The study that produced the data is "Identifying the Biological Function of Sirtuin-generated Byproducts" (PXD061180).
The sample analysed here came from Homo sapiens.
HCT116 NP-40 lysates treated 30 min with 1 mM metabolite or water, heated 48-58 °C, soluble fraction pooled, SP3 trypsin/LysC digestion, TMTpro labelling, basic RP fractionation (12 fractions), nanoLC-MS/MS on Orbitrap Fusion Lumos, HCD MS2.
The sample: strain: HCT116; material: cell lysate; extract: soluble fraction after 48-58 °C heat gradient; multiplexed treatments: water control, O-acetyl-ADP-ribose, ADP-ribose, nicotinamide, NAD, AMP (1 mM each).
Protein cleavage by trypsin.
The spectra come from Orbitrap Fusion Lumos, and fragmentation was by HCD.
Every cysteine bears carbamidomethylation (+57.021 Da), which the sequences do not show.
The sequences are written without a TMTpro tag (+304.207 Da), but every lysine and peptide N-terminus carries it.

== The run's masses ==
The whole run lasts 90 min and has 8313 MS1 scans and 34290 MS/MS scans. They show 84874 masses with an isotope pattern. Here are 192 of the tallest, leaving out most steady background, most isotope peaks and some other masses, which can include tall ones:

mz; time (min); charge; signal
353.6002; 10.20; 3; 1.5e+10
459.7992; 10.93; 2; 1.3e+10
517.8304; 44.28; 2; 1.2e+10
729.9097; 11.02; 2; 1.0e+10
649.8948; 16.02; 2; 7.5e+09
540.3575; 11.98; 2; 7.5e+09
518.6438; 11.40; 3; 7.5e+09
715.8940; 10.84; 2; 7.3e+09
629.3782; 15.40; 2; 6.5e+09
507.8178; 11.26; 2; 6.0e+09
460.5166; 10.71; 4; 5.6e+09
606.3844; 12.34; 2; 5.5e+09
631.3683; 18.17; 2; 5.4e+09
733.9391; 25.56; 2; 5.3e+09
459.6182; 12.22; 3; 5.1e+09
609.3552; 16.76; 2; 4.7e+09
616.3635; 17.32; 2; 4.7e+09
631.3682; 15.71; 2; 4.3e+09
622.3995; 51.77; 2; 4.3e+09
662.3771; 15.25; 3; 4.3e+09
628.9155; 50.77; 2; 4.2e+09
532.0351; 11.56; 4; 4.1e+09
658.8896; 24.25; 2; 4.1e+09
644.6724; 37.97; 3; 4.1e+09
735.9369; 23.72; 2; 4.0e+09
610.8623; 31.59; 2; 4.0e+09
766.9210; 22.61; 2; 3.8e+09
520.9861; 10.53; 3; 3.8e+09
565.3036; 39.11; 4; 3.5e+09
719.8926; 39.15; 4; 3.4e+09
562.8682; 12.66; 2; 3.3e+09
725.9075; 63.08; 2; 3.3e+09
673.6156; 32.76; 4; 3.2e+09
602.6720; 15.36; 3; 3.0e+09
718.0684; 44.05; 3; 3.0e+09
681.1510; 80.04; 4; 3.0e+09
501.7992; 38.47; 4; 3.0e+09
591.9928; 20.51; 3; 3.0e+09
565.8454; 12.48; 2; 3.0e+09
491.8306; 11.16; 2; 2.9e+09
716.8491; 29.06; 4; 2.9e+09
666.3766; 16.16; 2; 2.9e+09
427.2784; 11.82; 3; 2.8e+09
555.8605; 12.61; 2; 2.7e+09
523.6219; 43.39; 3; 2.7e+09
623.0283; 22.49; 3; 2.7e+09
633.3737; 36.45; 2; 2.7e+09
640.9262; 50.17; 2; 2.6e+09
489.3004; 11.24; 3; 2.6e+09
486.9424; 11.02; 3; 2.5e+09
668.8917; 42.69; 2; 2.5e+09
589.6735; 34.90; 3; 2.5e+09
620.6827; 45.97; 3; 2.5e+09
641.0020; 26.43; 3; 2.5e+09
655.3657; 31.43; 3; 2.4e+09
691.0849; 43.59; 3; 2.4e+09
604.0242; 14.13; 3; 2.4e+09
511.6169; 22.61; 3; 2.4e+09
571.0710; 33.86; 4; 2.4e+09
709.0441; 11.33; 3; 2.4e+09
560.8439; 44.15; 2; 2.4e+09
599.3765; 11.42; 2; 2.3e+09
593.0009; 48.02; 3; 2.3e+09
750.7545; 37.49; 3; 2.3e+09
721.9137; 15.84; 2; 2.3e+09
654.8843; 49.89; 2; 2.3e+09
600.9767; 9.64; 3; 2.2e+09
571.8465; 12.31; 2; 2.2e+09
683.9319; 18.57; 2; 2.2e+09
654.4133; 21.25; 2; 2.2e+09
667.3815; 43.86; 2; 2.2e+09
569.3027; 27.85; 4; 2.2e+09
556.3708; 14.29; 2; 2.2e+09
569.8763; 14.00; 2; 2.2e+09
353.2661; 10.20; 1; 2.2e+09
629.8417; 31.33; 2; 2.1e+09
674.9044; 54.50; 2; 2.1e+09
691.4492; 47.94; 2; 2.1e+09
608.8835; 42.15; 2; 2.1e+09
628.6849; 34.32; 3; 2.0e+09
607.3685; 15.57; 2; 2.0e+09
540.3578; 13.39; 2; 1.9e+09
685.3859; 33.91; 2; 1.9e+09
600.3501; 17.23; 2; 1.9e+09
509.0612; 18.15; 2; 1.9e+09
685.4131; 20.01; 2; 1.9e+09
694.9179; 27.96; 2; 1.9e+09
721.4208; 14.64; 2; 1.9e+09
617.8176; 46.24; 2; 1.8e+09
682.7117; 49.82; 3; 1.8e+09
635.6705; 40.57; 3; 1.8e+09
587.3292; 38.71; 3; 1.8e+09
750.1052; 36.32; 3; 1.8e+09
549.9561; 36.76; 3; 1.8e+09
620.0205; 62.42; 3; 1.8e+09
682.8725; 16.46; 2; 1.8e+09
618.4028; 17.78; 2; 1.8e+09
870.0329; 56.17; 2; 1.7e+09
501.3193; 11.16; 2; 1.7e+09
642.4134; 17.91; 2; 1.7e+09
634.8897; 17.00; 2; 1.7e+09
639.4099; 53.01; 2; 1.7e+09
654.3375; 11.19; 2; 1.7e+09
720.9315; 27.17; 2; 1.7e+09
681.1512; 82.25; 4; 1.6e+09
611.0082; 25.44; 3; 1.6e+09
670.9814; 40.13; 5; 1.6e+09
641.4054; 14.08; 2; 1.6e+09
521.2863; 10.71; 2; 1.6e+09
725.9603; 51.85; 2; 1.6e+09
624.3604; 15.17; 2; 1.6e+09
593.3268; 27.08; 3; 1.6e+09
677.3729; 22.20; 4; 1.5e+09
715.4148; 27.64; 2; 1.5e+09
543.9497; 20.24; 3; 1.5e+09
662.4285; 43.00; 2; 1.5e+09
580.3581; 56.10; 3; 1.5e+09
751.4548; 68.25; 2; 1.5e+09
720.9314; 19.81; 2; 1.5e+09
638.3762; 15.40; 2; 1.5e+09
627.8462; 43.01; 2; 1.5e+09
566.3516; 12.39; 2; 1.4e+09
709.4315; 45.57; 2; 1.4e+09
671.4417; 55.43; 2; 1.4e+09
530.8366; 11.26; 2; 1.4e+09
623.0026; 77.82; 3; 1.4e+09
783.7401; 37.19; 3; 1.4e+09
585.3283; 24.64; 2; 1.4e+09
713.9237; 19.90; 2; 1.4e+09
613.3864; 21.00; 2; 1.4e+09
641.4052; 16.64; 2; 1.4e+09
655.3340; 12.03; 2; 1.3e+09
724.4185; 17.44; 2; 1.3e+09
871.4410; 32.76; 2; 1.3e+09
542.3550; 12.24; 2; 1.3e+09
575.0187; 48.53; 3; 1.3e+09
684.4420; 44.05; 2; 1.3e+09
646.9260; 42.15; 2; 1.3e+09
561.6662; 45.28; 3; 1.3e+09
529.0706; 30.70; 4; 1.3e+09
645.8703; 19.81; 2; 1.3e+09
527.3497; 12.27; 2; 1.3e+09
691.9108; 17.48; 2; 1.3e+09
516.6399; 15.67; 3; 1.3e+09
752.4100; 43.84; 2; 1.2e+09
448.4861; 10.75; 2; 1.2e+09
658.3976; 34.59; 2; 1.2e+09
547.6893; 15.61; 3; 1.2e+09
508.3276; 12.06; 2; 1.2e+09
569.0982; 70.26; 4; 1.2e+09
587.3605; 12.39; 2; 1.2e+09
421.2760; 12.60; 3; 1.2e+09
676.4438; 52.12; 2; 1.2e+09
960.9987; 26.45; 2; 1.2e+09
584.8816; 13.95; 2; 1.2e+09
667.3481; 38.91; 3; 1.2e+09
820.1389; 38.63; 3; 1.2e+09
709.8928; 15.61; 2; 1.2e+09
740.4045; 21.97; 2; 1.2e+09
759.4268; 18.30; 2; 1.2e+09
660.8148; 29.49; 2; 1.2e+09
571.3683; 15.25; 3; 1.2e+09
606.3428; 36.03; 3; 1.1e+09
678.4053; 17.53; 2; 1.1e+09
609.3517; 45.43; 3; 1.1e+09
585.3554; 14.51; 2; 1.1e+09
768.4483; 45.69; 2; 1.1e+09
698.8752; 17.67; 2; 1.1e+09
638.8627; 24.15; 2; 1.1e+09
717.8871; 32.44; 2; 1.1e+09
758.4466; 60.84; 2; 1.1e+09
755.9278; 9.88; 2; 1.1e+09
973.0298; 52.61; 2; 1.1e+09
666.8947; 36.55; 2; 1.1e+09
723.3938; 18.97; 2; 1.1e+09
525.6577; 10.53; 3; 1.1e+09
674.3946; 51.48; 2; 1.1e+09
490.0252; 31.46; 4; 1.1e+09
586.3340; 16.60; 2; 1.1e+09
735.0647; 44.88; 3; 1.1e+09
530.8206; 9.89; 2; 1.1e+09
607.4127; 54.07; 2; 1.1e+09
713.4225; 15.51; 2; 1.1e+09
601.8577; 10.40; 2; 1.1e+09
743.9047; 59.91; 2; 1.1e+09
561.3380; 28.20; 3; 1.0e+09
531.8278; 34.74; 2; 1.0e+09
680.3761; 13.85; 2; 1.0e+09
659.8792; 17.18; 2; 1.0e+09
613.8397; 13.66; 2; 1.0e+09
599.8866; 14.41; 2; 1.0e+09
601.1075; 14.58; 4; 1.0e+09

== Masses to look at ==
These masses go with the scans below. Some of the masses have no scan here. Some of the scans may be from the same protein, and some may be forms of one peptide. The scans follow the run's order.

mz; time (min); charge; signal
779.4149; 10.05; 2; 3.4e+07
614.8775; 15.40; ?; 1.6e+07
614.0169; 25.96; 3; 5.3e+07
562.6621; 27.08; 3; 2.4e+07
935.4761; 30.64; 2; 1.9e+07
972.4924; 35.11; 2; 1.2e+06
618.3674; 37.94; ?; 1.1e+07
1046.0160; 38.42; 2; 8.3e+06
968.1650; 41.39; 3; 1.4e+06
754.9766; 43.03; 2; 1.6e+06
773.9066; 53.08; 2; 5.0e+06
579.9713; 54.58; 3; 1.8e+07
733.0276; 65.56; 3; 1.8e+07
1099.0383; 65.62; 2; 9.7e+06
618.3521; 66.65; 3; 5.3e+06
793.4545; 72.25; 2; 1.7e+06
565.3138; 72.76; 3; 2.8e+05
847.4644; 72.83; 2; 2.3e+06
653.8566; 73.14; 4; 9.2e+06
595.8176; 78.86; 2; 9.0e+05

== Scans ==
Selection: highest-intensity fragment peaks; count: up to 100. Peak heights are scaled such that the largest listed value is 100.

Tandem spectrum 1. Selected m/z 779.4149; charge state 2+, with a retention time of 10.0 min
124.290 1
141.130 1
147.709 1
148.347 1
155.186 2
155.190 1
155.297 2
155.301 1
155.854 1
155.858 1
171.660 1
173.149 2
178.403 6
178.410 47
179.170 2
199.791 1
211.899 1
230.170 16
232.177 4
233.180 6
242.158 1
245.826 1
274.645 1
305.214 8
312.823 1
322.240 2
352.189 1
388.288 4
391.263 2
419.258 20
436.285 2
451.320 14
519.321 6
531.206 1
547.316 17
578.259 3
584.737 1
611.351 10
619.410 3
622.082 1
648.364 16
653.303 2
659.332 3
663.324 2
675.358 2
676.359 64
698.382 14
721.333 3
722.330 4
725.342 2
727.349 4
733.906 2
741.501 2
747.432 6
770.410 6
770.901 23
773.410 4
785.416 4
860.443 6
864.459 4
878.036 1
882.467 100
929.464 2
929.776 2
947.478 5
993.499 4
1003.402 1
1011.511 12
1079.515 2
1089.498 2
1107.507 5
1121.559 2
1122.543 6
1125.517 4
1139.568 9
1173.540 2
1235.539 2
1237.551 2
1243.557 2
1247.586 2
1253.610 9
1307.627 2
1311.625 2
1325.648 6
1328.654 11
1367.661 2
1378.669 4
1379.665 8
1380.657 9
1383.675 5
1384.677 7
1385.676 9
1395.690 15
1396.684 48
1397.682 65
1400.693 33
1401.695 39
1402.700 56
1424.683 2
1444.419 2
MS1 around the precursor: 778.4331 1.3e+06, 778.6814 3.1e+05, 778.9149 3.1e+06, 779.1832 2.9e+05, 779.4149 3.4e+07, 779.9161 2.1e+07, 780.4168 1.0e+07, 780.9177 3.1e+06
Explained peaks:
* 451.320 = y1+
* 611.351 = y2+
* 698.382 = y3+
* 785.416 = y4+
* 882.467 = y5+
* 1011.511 = y6+
* 1139.568 = y7+
* 419.258 = b1+
* 547.316 = b2+
* 676.359 = b3+
* 773.410 = b4+
* 860.443 = b5+
* 947.478 = b6+
* 1107.507 = b7+
* 864.459 = y5-H2O+
* 993.499 = y6-H2O+
* 1121.559 = y7-H2O+
* 1122.543 = y7-NH3+
* 659.332 = b3-NH3+
* 929.464 = b6-H2O+
* 1089.498 = b7-H2O+
* 391.263 = a1+
* 519.321 = a2+
* 648.364 = a3+
* 1079.515 = a7+
* 770.410 = parent-H2O++
* 770.901 = parent-NH3++
* 305.214 = tag ion
Top hit: NQEPSSCK
Confidence in the match: firm, 99%
Runners-up: none close

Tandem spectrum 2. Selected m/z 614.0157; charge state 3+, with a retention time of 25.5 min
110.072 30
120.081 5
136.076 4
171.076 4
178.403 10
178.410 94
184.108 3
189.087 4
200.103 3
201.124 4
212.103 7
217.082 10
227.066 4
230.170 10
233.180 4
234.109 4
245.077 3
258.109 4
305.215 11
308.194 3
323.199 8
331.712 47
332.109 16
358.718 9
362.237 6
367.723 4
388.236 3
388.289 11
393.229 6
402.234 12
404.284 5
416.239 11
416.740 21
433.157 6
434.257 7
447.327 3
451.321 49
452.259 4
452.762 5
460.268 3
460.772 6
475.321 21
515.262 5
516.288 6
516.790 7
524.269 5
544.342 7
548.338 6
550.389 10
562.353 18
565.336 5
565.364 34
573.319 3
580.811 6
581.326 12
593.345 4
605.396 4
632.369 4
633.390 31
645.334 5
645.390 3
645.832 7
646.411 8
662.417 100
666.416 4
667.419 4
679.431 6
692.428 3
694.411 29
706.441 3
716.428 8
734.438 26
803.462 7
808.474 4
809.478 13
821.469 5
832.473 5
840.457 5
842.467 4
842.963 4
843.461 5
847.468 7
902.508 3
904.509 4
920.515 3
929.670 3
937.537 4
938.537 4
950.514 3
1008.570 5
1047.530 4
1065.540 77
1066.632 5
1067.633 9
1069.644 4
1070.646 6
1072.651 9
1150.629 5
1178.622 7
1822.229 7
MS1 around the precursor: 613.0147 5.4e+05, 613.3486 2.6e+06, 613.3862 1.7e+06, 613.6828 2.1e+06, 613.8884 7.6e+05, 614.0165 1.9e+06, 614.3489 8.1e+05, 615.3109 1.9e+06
Explained peaks:
* 451.321 = y1+
* 565.364 = y2+
* 662.417 = y3+
* 331.712 = y3++
* 362.237 = b1+
* 475.321 = b2+
* 562.353 = b3+
* 633.390 = b4+
* 734.438 = b5+
* 821.469 = b6+
* 950.514 = b7+
* 1065.540 = b8+
* 1178.622 = b9+
* 548.338 = y2-NH3+
* 645.390 = y3-NH3+
* 323.199 = y3-NH3++
* 544.342 = b3-H2O+
* 716.428 = b5-H2O+
* 803.462 = b6-H2O+
* 1047.530 = b8-H2O+
* 447.327 = a2+
* 605.396 = a4+
* 706.441 = a5+
* 1150.629 = a9+
* 171.076 = internal-TS-H2O
* 184.108 = internal-PN-CO
* 189.087 = internal-TS
* 201.124 = internal-IS
* 212.103 = internal-PN
* 217.082 = internal-SE
* 227.066 = internal-ED-H2O
* 245.077 = internal-ED
* 332.109 = internal-SED
* 433.157 = internal-TSED
* 305.215 = tag ion
Top hit: GISATSEDIPNK
Confidence in the match: firm, 99%
Runners-up: none close

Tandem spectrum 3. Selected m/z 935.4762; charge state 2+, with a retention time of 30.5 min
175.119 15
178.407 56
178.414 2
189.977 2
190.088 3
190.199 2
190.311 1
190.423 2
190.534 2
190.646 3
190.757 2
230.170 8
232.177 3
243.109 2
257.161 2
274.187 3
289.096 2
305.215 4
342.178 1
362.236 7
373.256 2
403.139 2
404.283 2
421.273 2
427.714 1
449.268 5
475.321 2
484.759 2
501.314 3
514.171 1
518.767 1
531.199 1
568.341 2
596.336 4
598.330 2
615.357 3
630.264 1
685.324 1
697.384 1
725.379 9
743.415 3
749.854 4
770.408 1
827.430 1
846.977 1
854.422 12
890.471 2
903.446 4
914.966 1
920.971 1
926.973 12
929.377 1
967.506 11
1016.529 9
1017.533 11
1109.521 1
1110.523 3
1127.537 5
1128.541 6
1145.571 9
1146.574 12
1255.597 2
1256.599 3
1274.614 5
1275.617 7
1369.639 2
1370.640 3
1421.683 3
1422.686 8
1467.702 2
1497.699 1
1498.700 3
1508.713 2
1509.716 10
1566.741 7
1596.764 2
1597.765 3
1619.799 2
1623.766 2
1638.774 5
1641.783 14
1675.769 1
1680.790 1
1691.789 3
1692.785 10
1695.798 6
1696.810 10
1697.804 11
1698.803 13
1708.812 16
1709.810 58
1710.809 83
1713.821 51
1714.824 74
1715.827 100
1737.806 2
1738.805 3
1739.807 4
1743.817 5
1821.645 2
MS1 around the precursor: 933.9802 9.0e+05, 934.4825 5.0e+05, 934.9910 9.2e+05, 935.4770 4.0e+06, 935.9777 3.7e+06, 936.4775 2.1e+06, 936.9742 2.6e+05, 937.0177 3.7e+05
Explained peaks:
* 175.119 = y1+
* 274.187 = y2+
* 373.256 = y3+
* 501.314 = y4+
* 615.357 = y5+
* 743.415 = y6+
* 903.446 = y7+
* 1016.529 = y8+
* 1145.571 = y9+
* 1274.614 = y10+
* 1421.683 = y11+
* 1508.713 = y12+
* 362.236 = b1+
* 449.268 = b2+
* 596.336 = b3+
* 725.379 = b4+
* 854.422 = b5+
* 967.506 = b6+
* 1127.537 = b7+
* 1255.597 = b8+
* 1369.639 = b9+
* 1497.699 = b10+
* 1596.764 = b11+
* 257.161 = y2-NH3+
* 598.330 = y5-NH3+
* 1128.541 = y9-NH3+
* 1256.599 = y10-H2O+
* 1109.521 = b7-H2O+
* 421.273 = a2+
* 568.341 = a3+
* 697.384 = a4+
* 305.215 = tag ion
* 1017.533 = y8+ M+1
* 1146.574 = y9+ M+1
* 1275.617 = y10+ M+1
* 1370.640 = b9+ M+1
* 1597.765 = b11+ M+1
Top hit: GSFEELCQNQVVR
Confidence in the match: firm, 99%
Runners-up: none close

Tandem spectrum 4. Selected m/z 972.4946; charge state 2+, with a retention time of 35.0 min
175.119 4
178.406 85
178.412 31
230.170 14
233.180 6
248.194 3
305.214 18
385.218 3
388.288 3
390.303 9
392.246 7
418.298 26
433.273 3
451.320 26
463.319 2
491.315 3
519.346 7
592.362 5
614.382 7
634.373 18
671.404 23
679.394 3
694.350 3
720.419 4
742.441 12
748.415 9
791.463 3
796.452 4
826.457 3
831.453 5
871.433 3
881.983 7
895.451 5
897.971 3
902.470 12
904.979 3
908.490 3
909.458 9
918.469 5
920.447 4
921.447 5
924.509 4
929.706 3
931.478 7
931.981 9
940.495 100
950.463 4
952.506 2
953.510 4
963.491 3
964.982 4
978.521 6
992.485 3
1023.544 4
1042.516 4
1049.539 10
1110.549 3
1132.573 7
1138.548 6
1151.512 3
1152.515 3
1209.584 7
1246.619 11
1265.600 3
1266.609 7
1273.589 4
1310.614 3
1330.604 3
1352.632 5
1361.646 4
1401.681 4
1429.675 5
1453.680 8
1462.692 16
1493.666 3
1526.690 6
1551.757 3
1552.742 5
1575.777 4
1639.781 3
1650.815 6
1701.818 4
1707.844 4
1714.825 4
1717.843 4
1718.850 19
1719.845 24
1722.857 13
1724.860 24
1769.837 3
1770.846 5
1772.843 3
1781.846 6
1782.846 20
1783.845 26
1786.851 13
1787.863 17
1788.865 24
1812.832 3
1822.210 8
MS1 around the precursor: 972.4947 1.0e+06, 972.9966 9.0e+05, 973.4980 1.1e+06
Explained peaks:
* 451.320 = y1+
* 614.382 = y2+
* 671.404 = y3+
* 742.441 = y4+
* 902.470 = y5+
* 1049.539 = y6+
* 1310.614 = y8+
* 1526.690 = y10+
* 418.298 = b1+
* 519.346 = b2+
* 634.373 = b3+
* 748.415 = b4+
* 895.451 = b5+
* 1042.516 = b6+
* 1273.589 = b8+
* 1330.604 = b9+
* 1493.666 = b10+
* 1132.573 = y7-CH4SO+
* 1246.619 = y8-CH4SO+
* 1361.646 = y9-CH4SO+
* 1462.692 = y10-CH4SO+
* 831.453 = b5-CH4SO+
* 978.521 = b6-CH4SO+
* 1138.548 = b7-CH4SO+
* 1209.584 = b8-CH4SO+
* 1266.609 = b9-CH4SO+
* 1429.675 = b10-CH4SO+
* 390.303 = a1+
* 720.419 = a4+
* 940.495 = parent-CH4SO++
* 963.491 = parent-H2O++
* 305.214 = tag ion
Top hit: ITDNM[Oxidation]FCAGYK
Confidence in the match: firm, 99%
Runners-up: none close

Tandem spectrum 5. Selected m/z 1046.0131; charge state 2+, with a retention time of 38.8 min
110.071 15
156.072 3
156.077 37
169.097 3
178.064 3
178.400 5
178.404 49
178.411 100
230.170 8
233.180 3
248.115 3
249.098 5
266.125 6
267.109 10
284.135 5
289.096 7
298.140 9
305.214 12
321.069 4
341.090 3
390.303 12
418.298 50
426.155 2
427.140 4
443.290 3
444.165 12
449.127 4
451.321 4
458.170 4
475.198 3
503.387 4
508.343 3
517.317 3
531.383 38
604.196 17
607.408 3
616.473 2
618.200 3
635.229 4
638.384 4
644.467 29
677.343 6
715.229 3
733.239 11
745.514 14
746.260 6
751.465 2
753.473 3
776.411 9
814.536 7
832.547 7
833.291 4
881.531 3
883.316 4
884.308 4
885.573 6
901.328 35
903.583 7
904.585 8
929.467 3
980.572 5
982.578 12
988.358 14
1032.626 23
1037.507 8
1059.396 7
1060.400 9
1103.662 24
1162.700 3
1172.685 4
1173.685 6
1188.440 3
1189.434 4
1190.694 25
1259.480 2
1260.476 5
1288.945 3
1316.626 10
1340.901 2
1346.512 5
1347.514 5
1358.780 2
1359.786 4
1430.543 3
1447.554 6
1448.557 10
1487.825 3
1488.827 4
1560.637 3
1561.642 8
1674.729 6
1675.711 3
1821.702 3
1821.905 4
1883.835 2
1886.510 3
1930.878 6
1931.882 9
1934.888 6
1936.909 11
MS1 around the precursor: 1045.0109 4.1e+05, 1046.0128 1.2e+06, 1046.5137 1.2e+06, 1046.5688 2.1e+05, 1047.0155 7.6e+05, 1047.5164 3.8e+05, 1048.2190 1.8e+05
Explained peaks:
* 156.077 = y1+
* 284.135 = y2+
* 444.165 = y3+
* 604.196 = y4+
* 733.239 = y5+
* 901.328 = y7+
* 988.358 = y8+
* 1059.396 = y9+
* 1188.440 = y10+
* 1259.480 = y11+
* 1346.512 = y12+
* 1447.554 = y13+
* 1560.637 = y14+
* 418.298 = b1+
* 531.383 = b2+
* 644.467 = b3+
* 745.514 = b4+
* 832.547 = b5+
* 903.583 = b6+
* 1032.626 = b7+
* 1103.662 = b8+
* 1190.694 = b9+
* 1358.780 = b11+
* 1487.825 = b12+
* 266.125 = y2-H2O+
* 267.109 = y2-NH3+
* 426.155 = y3-H2O+
* 427.140 = y3-NH3+
* 715.229 = y5-H2O+
* 883.316 = y7-H2O+
* 884.308 = y7-NH3+
* 814.536 = b5-H2O+
* 885.573 = b6-H2O+
* 1172.685 = b9-H2O+
* 390.303 = a1+
* 503.387 = a2+
* 616.473 = a3+
* 1162.700 = a9+
* 1037.507 = parent-NH3++
* 169.097 = internal-PA
* 289.096 = internal-CQ
* 298.140 = internal-PAE
* 321.069 = internal-CC
* 449.127 = internal-CCQ
* 458.170 = internal-PAEC
* 618.200 = internal-PAECC
* 746.260 = internal-PAECCQ
* 110.071 = Imm-H
* 305.214 = tag ion
* 1060.400 = y9+ M+1
* 1173.685 = b9-H2O+ M+1
* 1189.434 = y10+ M+1
* 1347.514 = y12+ M+1
* 1488.827 = b12+ M+1
Top hit: LIITSAEASPAECCQH
Confidence in the match: firm, 99%
Runners-up: none close

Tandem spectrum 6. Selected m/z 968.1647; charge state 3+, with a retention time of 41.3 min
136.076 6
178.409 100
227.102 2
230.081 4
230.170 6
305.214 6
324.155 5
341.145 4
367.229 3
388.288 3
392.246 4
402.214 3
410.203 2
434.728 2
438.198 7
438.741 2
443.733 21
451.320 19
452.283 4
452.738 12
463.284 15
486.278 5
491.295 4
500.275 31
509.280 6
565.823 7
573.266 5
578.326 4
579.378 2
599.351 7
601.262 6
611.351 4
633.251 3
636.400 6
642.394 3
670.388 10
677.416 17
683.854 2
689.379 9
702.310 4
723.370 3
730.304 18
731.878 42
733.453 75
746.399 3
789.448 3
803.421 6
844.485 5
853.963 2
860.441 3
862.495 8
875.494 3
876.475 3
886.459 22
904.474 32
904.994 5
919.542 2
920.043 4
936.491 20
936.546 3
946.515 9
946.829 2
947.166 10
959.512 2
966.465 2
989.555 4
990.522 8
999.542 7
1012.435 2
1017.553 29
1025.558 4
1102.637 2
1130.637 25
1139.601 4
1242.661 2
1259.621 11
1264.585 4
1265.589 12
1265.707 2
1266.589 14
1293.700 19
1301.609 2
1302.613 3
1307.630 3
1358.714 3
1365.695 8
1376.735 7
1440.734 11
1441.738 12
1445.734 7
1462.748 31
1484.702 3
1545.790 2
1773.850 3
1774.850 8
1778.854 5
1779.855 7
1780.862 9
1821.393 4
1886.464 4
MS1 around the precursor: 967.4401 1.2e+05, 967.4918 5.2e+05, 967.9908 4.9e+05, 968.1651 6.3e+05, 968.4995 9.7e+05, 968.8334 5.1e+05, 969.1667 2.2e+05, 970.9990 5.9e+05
Explained peaks:
* 451.320 = y1+
* 579.378 = y2+
* 636.400 = y3+
* 733.453 = y4+
* 367.229 = y4++
* 862.495 = y5+
* 1025.558 = y6+
* 1139.601 = y7+
* 1365.695 = y9+
* 1462.748 = y10+
* 731.878 = y10++
* 392.246 = b1+
* 463.284 = b2+
* 689.379 = b4+
* 746.399 = b5+
* 803.421 = b6+
* 904.474 = b7+
* 1017.553 = b8+
* 1130.637 = b9+
* 1293.700 = b10+
* 1440.734 = b11+
* 844.485 = y5-H2O+
* 1445.734 = y10-NH3+
* 723.370 = y10-NH3++
* 1545.790 = y11-CH4SO+
* 886.459 = b7-H2O+
* 999.542 = b8-H2O+
* 1376.735 = b11-CH4SO+
* 876.475 = a7+
* 989.555 = a8+
* 1102.637 = a9+
* 1265.707 = a10+
* 946.829 = parent-CH4SO+++
* 227.102 = internal-PE
* 324.155 = internal-PPE
* 341.145 = internal-PEN
* 438.198 = internal-PPEN
* 601.262 = internal-PPENY
* 633.251 = internal-PENYE
* 730.304 = internal-PPENYE
* 136.076 = Imm-Y
* 305.214 = tag ion
* 1441.738 = b11+ M+1
Top hit: SAPEGGTIIYM[Oxidation]PPENYEPGQK
Confidence in the match: firm, 99%
Runners-up: none close

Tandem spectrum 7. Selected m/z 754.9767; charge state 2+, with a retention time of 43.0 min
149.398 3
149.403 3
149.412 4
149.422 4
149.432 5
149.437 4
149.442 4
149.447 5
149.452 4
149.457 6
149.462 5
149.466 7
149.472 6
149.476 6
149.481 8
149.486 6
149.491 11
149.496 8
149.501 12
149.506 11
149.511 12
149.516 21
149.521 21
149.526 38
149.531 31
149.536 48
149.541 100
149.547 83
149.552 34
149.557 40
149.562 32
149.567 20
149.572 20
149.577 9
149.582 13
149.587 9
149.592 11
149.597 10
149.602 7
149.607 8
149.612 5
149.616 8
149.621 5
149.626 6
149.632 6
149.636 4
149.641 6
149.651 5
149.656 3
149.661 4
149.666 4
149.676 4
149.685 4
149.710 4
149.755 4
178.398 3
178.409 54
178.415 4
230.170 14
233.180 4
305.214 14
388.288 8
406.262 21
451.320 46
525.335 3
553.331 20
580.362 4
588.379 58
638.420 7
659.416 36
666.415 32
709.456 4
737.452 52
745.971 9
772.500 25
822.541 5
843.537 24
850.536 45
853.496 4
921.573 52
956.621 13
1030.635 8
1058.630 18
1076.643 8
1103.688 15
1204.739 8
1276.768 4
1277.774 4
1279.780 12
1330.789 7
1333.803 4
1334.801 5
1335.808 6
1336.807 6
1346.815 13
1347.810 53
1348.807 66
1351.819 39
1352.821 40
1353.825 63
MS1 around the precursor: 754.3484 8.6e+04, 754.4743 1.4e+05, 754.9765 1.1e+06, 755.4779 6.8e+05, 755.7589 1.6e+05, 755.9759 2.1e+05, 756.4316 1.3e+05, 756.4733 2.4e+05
Explained peaks:
* 451.320 = y1+
* 588.379 = y2+
* 659.416 = y3+
* 772.500 = y4+
* 843.537 = y5+
* 956.621 = y6+
* 1103.688 = y7+
* 406.262 = b1+
* 553.331 = b2+
* 666.415 = b3+
* 737.452 = b4+
* 850.536 = b5+
* 921.573 = b6+
* 1058.630 = b7+
* 525.335 = a2+
* 638.420 = a3+
* 709.456 = a4+
* 822.541 = a5+
* 1030.635 = a7+
* 745.971 = parent-H2O++
* 305.214 = tag ion
Top hit: TFLALAHK
Confidence in the match: firm, 99%
Runners-up: none close

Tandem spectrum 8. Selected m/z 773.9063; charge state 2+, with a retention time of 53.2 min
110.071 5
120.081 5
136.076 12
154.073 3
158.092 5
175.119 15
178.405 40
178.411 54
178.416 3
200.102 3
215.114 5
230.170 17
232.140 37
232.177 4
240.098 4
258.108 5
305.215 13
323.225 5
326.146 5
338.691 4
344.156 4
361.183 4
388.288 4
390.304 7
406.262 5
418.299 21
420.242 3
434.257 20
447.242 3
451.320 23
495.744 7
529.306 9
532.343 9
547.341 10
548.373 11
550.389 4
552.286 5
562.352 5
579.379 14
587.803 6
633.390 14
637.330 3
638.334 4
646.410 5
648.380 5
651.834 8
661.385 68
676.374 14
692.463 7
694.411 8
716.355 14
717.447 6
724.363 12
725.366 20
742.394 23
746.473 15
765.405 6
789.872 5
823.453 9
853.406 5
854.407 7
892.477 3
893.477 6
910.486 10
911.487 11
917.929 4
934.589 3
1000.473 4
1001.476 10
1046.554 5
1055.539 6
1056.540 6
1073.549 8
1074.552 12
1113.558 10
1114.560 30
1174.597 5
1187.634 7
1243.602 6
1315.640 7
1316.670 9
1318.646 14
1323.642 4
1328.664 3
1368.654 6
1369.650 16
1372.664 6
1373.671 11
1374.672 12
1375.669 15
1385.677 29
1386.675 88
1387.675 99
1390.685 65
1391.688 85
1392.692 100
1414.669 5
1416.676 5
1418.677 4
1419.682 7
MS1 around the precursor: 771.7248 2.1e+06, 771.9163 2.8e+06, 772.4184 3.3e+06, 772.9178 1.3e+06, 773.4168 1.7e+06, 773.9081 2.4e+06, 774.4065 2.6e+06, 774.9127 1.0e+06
Explained peaks:
* 175.119 = y1+
* 232.140 = y2+
* 361.183 = y3+
* 637.330 = y5+
* 724.363 = y6+
* 853.406 = y7+
* 1000.473 = y8+
* 1113.558 = y9+
* 434.257 = b1+
* 547.341 = b2+
* 694.411 = b3+
* 823.453 = b4+
* 910.486 = b5+
* 1073.549 = b6+
* 158.092 = y1-NH3+
* 215.114 = y2-NH3+
* 344.156 = y3-NH3+
* 892.477 = b5-H2O+
* 1055.539 = b6-H2O+
* 406.262 = a1+
* 120.081 = Imm-F
* 136.076 = Imm-Y
* 305.215 = tag ion
* 911.487 = b5+ M+1
* 1056.540 = b6-H2O+ M+1
Top hit: ELFESYIEGR
Confidence in the match: good, 90%
Runners-up: none close

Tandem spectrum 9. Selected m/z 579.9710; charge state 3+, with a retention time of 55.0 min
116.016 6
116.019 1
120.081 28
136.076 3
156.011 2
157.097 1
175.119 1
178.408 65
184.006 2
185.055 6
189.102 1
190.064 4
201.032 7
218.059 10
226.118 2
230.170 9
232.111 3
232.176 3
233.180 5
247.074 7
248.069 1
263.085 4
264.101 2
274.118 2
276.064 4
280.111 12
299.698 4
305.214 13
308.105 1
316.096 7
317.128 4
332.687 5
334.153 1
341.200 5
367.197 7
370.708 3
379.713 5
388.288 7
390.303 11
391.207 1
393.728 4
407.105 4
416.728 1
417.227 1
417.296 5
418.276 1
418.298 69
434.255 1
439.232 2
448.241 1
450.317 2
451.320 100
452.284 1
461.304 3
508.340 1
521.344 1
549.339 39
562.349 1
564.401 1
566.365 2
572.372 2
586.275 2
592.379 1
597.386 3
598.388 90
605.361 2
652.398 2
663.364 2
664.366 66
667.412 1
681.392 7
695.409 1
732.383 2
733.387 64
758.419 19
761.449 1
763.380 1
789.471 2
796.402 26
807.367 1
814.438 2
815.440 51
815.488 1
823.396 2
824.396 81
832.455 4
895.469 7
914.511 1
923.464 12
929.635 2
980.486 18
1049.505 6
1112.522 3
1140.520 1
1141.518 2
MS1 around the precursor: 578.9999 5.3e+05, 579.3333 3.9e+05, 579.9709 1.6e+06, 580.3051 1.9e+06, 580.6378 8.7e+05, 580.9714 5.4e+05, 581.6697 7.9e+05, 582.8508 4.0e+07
Explained peaks:
* 451.320 = y1+
* 598.388 = y2+
* 299.698 = y2++
* 758.419 = y3+
* 379.713 = y3++
* 815.440 = y4+
* 914.511 = y5+
* 418.298 = b1+
* 549.339 = b2+
* 664.366 = b3+
* 824.396 = b4+
* 923.464 = b5+
* 980.486 = b6+
* 1140.520 = b7+
* 586.275 = y7-H2O++
* 390.303 = a1+
* 521.344 = a2+
* 796.402 = a4+
* 895.469 = a5+
* 1112.522 = a7+
* 157.097 = internal-VG
* 190.064 = internal-GC-CO
* 218.059 = internal-GC
* 247.074 = internal-MD
* 248.069 = internal-DC-CO
* 276.064 = internal-DC
* 280.111 = internal-CF-CO
* 308.105 = internal-CF
* 317.128 = internal-CVG
* 407.105 = internal-MDC
* 120.081 = Imm-F
* 305.214 = tag ion
* 1141.518 = b7+ M+1
Top hit: IMDCVGCFK
Confidence in the match: firm, 99%
Runners-up: none close

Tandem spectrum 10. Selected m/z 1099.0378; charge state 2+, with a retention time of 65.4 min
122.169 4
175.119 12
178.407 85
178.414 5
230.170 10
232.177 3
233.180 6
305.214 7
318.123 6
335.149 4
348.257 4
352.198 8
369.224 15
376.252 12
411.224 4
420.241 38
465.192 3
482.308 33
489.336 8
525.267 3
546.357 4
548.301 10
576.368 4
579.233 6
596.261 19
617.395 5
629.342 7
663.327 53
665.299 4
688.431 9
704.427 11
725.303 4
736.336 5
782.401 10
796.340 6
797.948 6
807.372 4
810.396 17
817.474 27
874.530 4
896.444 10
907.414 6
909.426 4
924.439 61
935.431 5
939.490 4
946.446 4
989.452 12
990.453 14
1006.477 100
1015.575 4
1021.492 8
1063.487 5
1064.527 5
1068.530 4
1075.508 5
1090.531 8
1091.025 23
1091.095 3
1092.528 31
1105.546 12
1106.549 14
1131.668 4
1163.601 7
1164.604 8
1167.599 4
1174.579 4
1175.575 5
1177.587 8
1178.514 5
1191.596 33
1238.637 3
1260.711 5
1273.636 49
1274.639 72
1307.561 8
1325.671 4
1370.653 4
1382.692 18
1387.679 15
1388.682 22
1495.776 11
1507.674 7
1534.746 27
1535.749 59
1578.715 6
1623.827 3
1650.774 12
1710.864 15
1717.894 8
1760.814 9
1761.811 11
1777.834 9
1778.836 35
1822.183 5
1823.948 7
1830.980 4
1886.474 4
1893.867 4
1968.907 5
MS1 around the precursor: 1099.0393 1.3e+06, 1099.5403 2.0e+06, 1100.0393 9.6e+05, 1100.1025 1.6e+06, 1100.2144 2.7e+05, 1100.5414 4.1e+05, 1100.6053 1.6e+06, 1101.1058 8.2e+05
Explained peaks:
* 175.119 = y1+
* 335.149 = y2+
* 596.261 = y4+
* 725.303 = y5+
* 796.340 = y6+
* 909.426 = y7+
* 1006.477 = y8+
* 1105.546 = y9+
* 1273.636 = y11+
* 1387.679 = y12+
* 1534.746 = y13+
* 1777.834 = y15+
* 420.241 = b1+
* 548.301 = b2+
* 663.327 = b3+
* 810.396 = b4+
* 924.439 = b5+
* 1021.492 = b6+
* 1092.528 = b7+
* 1191.596 = b8+
* 318.123 = y2-NH3+
* 465.192 = y3-NH3+
* 579.233 = y4-NH3+
* 989.452 = y8-NH3+
* 1370.653 = y12-NH3+
* 1760.814 = y15-NH3+
* 907.414 = b5-NH3+
* 1075.508 = b7-NH3+
* 1174.579 = b8-NH3+
* 782.401 = a4+
* 896.444 = a5+
* 1064.527 = a7+
* 1163.601 = a8+
* 1090.531 = parent-NH3++
* 411.224 = internal-PLAE
* 525.267 = internal-PLAEN
* 305.214 = tag ion
* 990.453 = y8-NH3+ M+1
* 1106.549 = y9+ M+1
* 1164.604 = a8+ M+1
* 1175.575 = b8-NH3+ M+1
* 1274.639 = y11+ M+1
* 1388.682 = y12+ M+1
* 1761.811 = y15-NH3+ M+1
Top hit: DQDFNPAVPLAENFCR
Confidence in the match: firm, 99%
Runners-up: none close

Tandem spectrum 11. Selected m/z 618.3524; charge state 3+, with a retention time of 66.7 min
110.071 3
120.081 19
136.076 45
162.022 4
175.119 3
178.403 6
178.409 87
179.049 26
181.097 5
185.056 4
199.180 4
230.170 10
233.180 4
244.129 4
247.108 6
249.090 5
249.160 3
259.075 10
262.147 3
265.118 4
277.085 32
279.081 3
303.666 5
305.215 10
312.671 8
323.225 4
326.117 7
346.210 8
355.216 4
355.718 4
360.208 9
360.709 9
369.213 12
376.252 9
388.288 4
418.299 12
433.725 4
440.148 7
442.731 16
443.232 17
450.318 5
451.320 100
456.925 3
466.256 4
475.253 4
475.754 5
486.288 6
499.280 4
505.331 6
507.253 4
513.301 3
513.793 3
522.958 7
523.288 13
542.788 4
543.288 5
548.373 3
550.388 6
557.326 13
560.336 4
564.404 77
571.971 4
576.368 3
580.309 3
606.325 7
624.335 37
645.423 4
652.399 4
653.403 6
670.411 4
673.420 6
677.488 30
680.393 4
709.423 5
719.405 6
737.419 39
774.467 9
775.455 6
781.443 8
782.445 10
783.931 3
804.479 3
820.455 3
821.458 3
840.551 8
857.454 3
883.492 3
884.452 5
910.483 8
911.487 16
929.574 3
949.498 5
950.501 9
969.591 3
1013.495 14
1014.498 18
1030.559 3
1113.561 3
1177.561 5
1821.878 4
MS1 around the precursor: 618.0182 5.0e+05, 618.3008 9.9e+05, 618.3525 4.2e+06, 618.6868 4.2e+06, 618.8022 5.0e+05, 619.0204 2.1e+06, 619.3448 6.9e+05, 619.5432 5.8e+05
Explained peaks:
* 451.320 = y1+
* 564.404 = y2+
* 677.488 = y3+
* 840.551 = y4+
* 969.591 = y5+
* 376.252 = b1+
* 523.288 = b2+
* 624.335 = b3+
* 737.419 = b4+
* 884.452 = b5+
* 1013.495 = b6+
* 560.336 = b3-CH4SO+
* 606.325 = b3-H2O+
* 673.420 = b4-CH4SO+
* 719.405 = b4-H2O+
* 820.455 = b5-CH4SO+
* 949.498 = b6-CH4SO+
* 709.423 = a4+
* 440.148 = internal-M[Oxidation]EY
* 136.076 = Imm-Y
* 305.215 = tag ion
Top hit: AM[Oxidation]TLM[Oxidation]EYLIK
Confidence in the match: firm, 99%
Runners-up: none close

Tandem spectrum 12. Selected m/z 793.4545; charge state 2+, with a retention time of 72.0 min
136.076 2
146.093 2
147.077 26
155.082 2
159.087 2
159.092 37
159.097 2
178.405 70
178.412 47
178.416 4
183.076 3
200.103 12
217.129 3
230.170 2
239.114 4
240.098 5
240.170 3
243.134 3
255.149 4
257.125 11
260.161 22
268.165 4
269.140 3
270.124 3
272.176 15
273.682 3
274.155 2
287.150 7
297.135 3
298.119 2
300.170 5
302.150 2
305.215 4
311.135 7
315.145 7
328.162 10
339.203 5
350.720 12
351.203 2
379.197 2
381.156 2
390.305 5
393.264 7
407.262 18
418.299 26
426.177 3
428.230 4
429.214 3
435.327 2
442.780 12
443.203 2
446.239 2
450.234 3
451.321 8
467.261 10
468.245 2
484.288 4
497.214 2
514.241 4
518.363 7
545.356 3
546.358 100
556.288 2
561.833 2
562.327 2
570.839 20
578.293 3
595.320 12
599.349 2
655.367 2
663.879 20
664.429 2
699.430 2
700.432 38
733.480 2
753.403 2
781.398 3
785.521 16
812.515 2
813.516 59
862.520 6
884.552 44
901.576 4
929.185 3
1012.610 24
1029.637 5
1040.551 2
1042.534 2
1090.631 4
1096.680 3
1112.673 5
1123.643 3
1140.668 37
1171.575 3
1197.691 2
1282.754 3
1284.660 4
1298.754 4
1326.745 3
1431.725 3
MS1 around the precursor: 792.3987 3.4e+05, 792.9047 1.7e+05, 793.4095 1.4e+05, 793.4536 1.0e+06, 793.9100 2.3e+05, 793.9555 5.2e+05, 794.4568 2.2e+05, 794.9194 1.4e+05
Explained peaks:
* 147.077 = y1+
* 260.161 = y2+
* 446.239 = y3+
* 1040.551 = y9+
* 418.299 = b1+
* 546.358 = b2+
* 700.432 = b4+
* 813.516 = b5+
* 884.552 = b6+
* 1012.610 = b7+
* 1140.668 = b8+
* 1326.745 = b9+
* 243.134 = y2-NH3+
* 428.230 = y3-H2O+
* 429.214 = y3-NH3+
* 556.288 = y4-H2O+
* 1123.643 = b8-NH3+
* 390.305 = a1+
* 518.363 = a2+
* 785.521 = a5+
* 1112.673 = a8+
* 1298.754 = a9+
* 155.082 = internal-PG
* 200.103 = internal-AQ
* 257.125 = internal-QQ
* 268.165 = internal-PGI
* 272.176 = internal-WI-CO
* 287.150 = internal-QW-CO
* 300.170 = internal-WI
* 315.145 = internal-QW
* 328.162 = internal-AQQ
* 339.203 = internal-PGIA
* 443.203 = internal-QQW
* 467.261 = internal-PGIAQ
* 514.241 = internal-AQQW
* 595.320 = internal-PGIAQQ
* 159.092 = Imm-W
* 305.215 = tag ion
Top hit: LQPGIAQQWIQ
Confidence in the match: firm, 99%
Runners-up: none close

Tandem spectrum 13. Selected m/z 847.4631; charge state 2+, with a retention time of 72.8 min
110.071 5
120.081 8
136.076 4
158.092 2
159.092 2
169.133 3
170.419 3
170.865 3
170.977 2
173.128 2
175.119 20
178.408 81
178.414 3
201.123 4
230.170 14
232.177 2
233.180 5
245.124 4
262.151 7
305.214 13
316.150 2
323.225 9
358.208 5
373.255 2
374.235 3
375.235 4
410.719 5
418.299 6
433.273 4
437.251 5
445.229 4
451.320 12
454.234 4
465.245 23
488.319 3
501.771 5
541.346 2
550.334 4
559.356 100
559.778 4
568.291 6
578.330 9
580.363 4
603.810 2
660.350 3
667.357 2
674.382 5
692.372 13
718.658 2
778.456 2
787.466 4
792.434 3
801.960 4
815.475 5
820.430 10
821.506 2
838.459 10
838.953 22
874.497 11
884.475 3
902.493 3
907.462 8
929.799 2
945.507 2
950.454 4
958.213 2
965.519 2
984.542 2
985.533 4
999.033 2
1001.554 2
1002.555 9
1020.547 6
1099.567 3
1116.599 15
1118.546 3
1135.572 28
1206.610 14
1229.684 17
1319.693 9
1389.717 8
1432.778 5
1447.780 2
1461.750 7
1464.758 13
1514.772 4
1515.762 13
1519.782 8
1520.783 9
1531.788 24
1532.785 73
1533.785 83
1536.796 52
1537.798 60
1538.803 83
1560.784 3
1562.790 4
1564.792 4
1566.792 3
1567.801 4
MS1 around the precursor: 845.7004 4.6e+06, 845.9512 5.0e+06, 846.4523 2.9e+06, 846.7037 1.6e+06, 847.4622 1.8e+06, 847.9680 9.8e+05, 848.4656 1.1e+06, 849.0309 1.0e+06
Explained peaks:
* 175.119 = y1+
* 262.151 = y2+
* 375.235 = y3+
* 488.319 = y4+
* 559.356 = y5+
* 674.382 = y6+
* 787.466 = y7+
* 874.497 = y8+
* 1002.555 = y9+
* 1116.599 = y10+
* 1229.684 = y11+
* 465.245 = b1+
* 578.330 = b2+
* 692.372 = b3+
* 820.430 = b4+
* 907.462 = b5+
* 1020.547 = b6+
* 1135.572 = b7+
* 1206.610 = b8+
* 1319.693 = b9+
* 1432.778 = b10+
* 158.092 = y1-NH3+
* 245.124 = y2-NH3+
* 358.208 = y3-NH3+
* 541.346 = y5-H2O+
* 984.542 = y9-H2O+
* 985.533 = y9-NH3+
* 1099.567 = y10-NH3+
* 1118.546 = b7-NH3+
* 437.251 = a1+
* 550.334 = a2+
* 792.434 = a4+
* 838.459 = parent-H2O++
* 838.953 = parent-NH3++
* 316.150 = internal-SLD
* 305.214 = tag ion
Top hit: CLNQSLDALLSR
Confidence in the match: firm, 99%
Runners-up: none close

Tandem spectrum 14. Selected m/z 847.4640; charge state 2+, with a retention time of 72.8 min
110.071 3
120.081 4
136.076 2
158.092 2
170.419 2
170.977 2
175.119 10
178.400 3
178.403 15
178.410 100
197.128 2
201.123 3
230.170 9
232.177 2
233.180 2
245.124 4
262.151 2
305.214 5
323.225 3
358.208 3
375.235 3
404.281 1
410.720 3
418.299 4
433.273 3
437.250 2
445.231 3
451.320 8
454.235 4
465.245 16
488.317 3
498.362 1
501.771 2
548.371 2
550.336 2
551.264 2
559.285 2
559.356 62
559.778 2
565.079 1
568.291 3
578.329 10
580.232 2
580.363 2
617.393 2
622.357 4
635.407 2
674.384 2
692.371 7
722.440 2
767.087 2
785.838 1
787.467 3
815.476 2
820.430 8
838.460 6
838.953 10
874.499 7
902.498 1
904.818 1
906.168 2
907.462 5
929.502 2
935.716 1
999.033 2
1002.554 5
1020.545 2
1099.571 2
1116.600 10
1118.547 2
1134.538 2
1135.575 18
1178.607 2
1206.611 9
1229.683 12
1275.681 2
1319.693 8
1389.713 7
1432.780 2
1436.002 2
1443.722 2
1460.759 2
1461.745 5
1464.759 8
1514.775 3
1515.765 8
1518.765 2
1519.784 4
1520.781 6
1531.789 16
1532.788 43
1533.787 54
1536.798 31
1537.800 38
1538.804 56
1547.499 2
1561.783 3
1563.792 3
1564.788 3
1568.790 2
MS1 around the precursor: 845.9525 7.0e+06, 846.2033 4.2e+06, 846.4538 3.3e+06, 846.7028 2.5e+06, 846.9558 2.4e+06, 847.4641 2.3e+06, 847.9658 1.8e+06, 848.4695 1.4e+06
The same precursor as scan 13 and at about the same time. Shared peaks include scan 13's y4+, y5+, y6+, y7+, y8+, y9+, y10+ and y11+.
Explained peaks:
* 175.119 = y1+
* 262.151 = y2+
* 375.235 = y3+
* 488.317 = y4+
* 559.356 = y5+
* 674.384 = y6+
* 787.467 = y7+
* 874.499 = y8+
* 1002.554 = y9+
* 1116.600 = y10+
* 1229.683 = y11+
* 465.245 = b1+
* 578.329 = b2+
* 692.371 = b3+
* 820.430 = b4+
* 907.462 = b5+
* 1020.545 = b6+
* 1135.575 = b7+
* 1206.611 = b8+
* 1319.693 = b9+
* 1432.780 = b10+
* 158.092 = y1-NH3+
* 245.124 = y2-NH3+
* 358.208 = y3-NH3+
* 1099.571 = y10-NH3+
* 1118.547 = b7-NH3+
* 437.250 = a1+
* 550.336 = a2+
* 1178.607 = a8+
* 838.460 = parent-H2O++
* 838.953 = parent-NH3++
* 305.214 = tag ion
Top hit: CLNQSLDALLSR
Confidence in the match: firm, 99%
Runners-up: none close

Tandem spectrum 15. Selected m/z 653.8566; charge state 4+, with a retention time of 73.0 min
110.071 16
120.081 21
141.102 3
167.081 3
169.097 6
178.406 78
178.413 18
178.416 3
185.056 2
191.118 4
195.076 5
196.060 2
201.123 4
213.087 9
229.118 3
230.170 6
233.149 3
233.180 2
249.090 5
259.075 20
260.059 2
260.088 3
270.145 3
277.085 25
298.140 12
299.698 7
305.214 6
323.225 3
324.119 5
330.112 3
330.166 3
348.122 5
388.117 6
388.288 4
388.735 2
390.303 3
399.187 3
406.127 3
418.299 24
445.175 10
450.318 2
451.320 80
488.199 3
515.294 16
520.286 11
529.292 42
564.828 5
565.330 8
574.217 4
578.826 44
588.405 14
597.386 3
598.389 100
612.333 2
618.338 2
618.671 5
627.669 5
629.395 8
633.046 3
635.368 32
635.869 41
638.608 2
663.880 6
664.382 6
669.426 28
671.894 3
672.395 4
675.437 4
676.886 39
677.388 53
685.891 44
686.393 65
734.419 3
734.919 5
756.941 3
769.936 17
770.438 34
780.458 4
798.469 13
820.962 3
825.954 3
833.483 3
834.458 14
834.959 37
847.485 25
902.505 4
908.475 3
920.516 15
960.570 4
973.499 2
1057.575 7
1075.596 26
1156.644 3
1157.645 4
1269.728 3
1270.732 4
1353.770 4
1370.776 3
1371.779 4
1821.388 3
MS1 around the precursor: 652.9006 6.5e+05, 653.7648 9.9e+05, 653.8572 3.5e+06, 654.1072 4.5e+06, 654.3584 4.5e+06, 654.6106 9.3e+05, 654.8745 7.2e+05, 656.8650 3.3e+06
Explained peaks:
* 451.320 = y1+
* 598.389 = y2+
* 299.698 = y2++
* 669.426 = y3+
* 798.469 = y4+
* 418.299 = b1+
* 629.395 = b3+
* 833.483 = b5+
* 920.516 = b6+
* 1057.575 = b7+
* 529.292 = b7++
* 1156.644 = b8+
* 578.826 = b8++
* 1269.728 = b9+
* 635.368 = b9++
* 1370.776 = b10+
* 685.891 = b10++
* 734.419 = b11++
* 769.936 = b12++
* 834.458 = b13++
* 780.458 = y4-H2O+
* 902.505 = b6-H2O+
* 520.286 = b7-H2O++
* 676.886 = b10-H2O++
* 390.303 = a1+
* 141.102 = internal-PA-CO
* 169.097 = internal-PA
* 249.090 = internal-EM[Oxidation]-CO
* 259.075 = internal-EM[Oxidation]-H2O
* 270.145 = internal-TPA
* 277.085 = internal-EM[Oxidation]
* 298.140 = internal-PAE
* 330.112 = internal-AEM[Oxidation]-H2O
* 348.122 = internal-AEM[Oxidation]
* 388.117 = internal-EM[Oxidation]E-H2O
* 399.187 = internal-TPAE
* 406.127 = internal-EM[Oxidation]E
* 445.175 = internal-PAEM[Oxidation]
* 574.217 = internal-PAEM[Oxidation]E
* 110.071 = Imm-H
* 120.081 = Imm-F
* 305.214 = tag ion
* 635.869 = b9++ M+1
* 677.388 = b10-H2O++ M+1
* 686.393 = b10++ M+1
* 734.919 = b11++ M+1
* 1157.645 = b8+ M+1
* 1270.732 = b9+ M+1
* 1371.779 = b10+ M+1
Top hit: LPNFGSHVLTPAEM[Oxidation]EAFK
Confidence in the match: firm, 99%
Runners-up: none close

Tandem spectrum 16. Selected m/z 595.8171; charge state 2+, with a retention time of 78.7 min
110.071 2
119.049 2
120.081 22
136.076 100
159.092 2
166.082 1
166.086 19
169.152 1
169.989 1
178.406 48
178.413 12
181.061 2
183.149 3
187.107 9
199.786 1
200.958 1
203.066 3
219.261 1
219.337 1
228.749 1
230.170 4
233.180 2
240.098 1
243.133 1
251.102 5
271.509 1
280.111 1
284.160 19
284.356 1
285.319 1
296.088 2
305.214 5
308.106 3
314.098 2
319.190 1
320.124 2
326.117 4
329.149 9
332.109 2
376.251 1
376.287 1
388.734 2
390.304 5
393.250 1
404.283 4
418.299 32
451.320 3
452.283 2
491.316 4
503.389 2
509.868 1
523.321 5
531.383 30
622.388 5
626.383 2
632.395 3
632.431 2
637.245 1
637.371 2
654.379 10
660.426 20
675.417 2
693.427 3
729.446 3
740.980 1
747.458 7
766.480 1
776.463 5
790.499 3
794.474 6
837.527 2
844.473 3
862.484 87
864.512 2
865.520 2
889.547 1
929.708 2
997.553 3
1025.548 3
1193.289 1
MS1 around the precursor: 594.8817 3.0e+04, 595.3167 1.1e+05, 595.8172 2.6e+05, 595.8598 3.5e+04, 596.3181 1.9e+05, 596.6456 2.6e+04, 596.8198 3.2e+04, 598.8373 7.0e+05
Explained peaks:
* 166.086 = y1+
* 329.149 = y2+
* 418.299 = b1+
* 531.383 = b2+
* 660.426 = b3+
* 747.458 = b4+
* 862.484 = b5+
* 1025.548 = b6+
* 729.446 = b4-H2O+
* 844.473 = b5-H2O+
* 390.304 = a1+
* 503.389 = a2+
* 632.431 = a3+
* 997.553 = a6+
* 203.066 = internal-SD
* 243.133 = internal-LE
* 314.098 = internal-ESD-H2O
* 332.109 = internal-ESD
* 120.081 = Imm-F
* 136.076 = Imm-Y
* 305.214 = tag ion
Top hit: LLESDYF
Confidence in the match: good, 90%
Runners-up: none close

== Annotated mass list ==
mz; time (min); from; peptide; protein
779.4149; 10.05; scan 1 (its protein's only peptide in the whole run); NQEPSSCK; PSME3IP1 (rests on one peptide)
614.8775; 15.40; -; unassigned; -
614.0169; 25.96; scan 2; GISATSEDIPNK; GAPVD1
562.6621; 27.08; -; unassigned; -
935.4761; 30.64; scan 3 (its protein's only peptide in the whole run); GSFEELCQNQVVR; ACSL5 (rests on one peptide)
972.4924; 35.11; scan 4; ITDNM[Oxidation]FCAGYK; F2 of Bos taurus, a contaminant
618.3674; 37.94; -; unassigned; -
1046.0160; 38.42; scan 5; LIITSAEASPAECCQH; GAPVD1
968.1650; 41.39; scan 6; SAPEGGTIIYM[Oxidation]PPENYEPGQK; RIPK2
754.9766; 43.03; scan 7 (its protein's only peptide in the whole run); TFLALAHK; COQ3 (rests on one peptide)
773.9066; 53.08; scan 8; ELFESYIEGR; F2 of Bos taurus, a contaminant
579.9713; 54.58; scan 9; IMDCVGCFK; ERO1A
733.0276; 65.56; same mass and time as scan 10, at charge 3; DQDFNPAVPLAENFCR; F2 of Bos taurus, a contaminant
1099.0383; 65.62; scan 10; DQDFNPAVPLAENFCR; F2 of Bos taurus, a contaminant
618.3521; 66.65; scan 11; AM[Oxidation]TLM[Oxidation]EYLIK; EPN1
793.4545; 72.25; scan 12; LQPGIAQQWIQ; RIPK2
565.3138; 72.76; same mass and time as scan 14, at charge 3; CLNQSLDALLSR; RIPK2
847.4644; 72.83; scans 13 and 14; CLNQSLDALLSR; RIPK2
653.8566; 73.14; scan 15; LPNFGSHVLTPAEM[Oxidation]EAFK; GAPVD1
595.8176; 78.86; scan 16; LLESDYF; ERO1A (or a close relative)

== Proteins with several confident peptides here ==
- Scans 2, 5 and 15: 3 peptides of GTPase-activating protein and VPS9 domain-containing protein 1 (GAPVD1, Q14C86). These scans cover residues 58-73, 770-781 and 871-888 of its 1478 residues.
- Scans 4, 8 and 10: 3 peptides of Prothrombin (F2, P00735, Bos taurus), a common contaminant. These scans cover residues 249-264, 357-366 and 547-557 of its 625 residues.
- Scans 6, 12, 13 and 14: 3 peptides of Receptor-interacting serine/threonine-protein kinase 2 (RIPK2, O43353). These scans cover residues 183-203, 431-441 and 455-466 of its 540 residues.
- Scans 9 and 16: 2 peptides of ERO1-like protein alpha (ERO1A, Q96HE7). These scans cover residues 68-74 and 388-396 of its 468 residues. 1 of the peptides could also come from a close relative.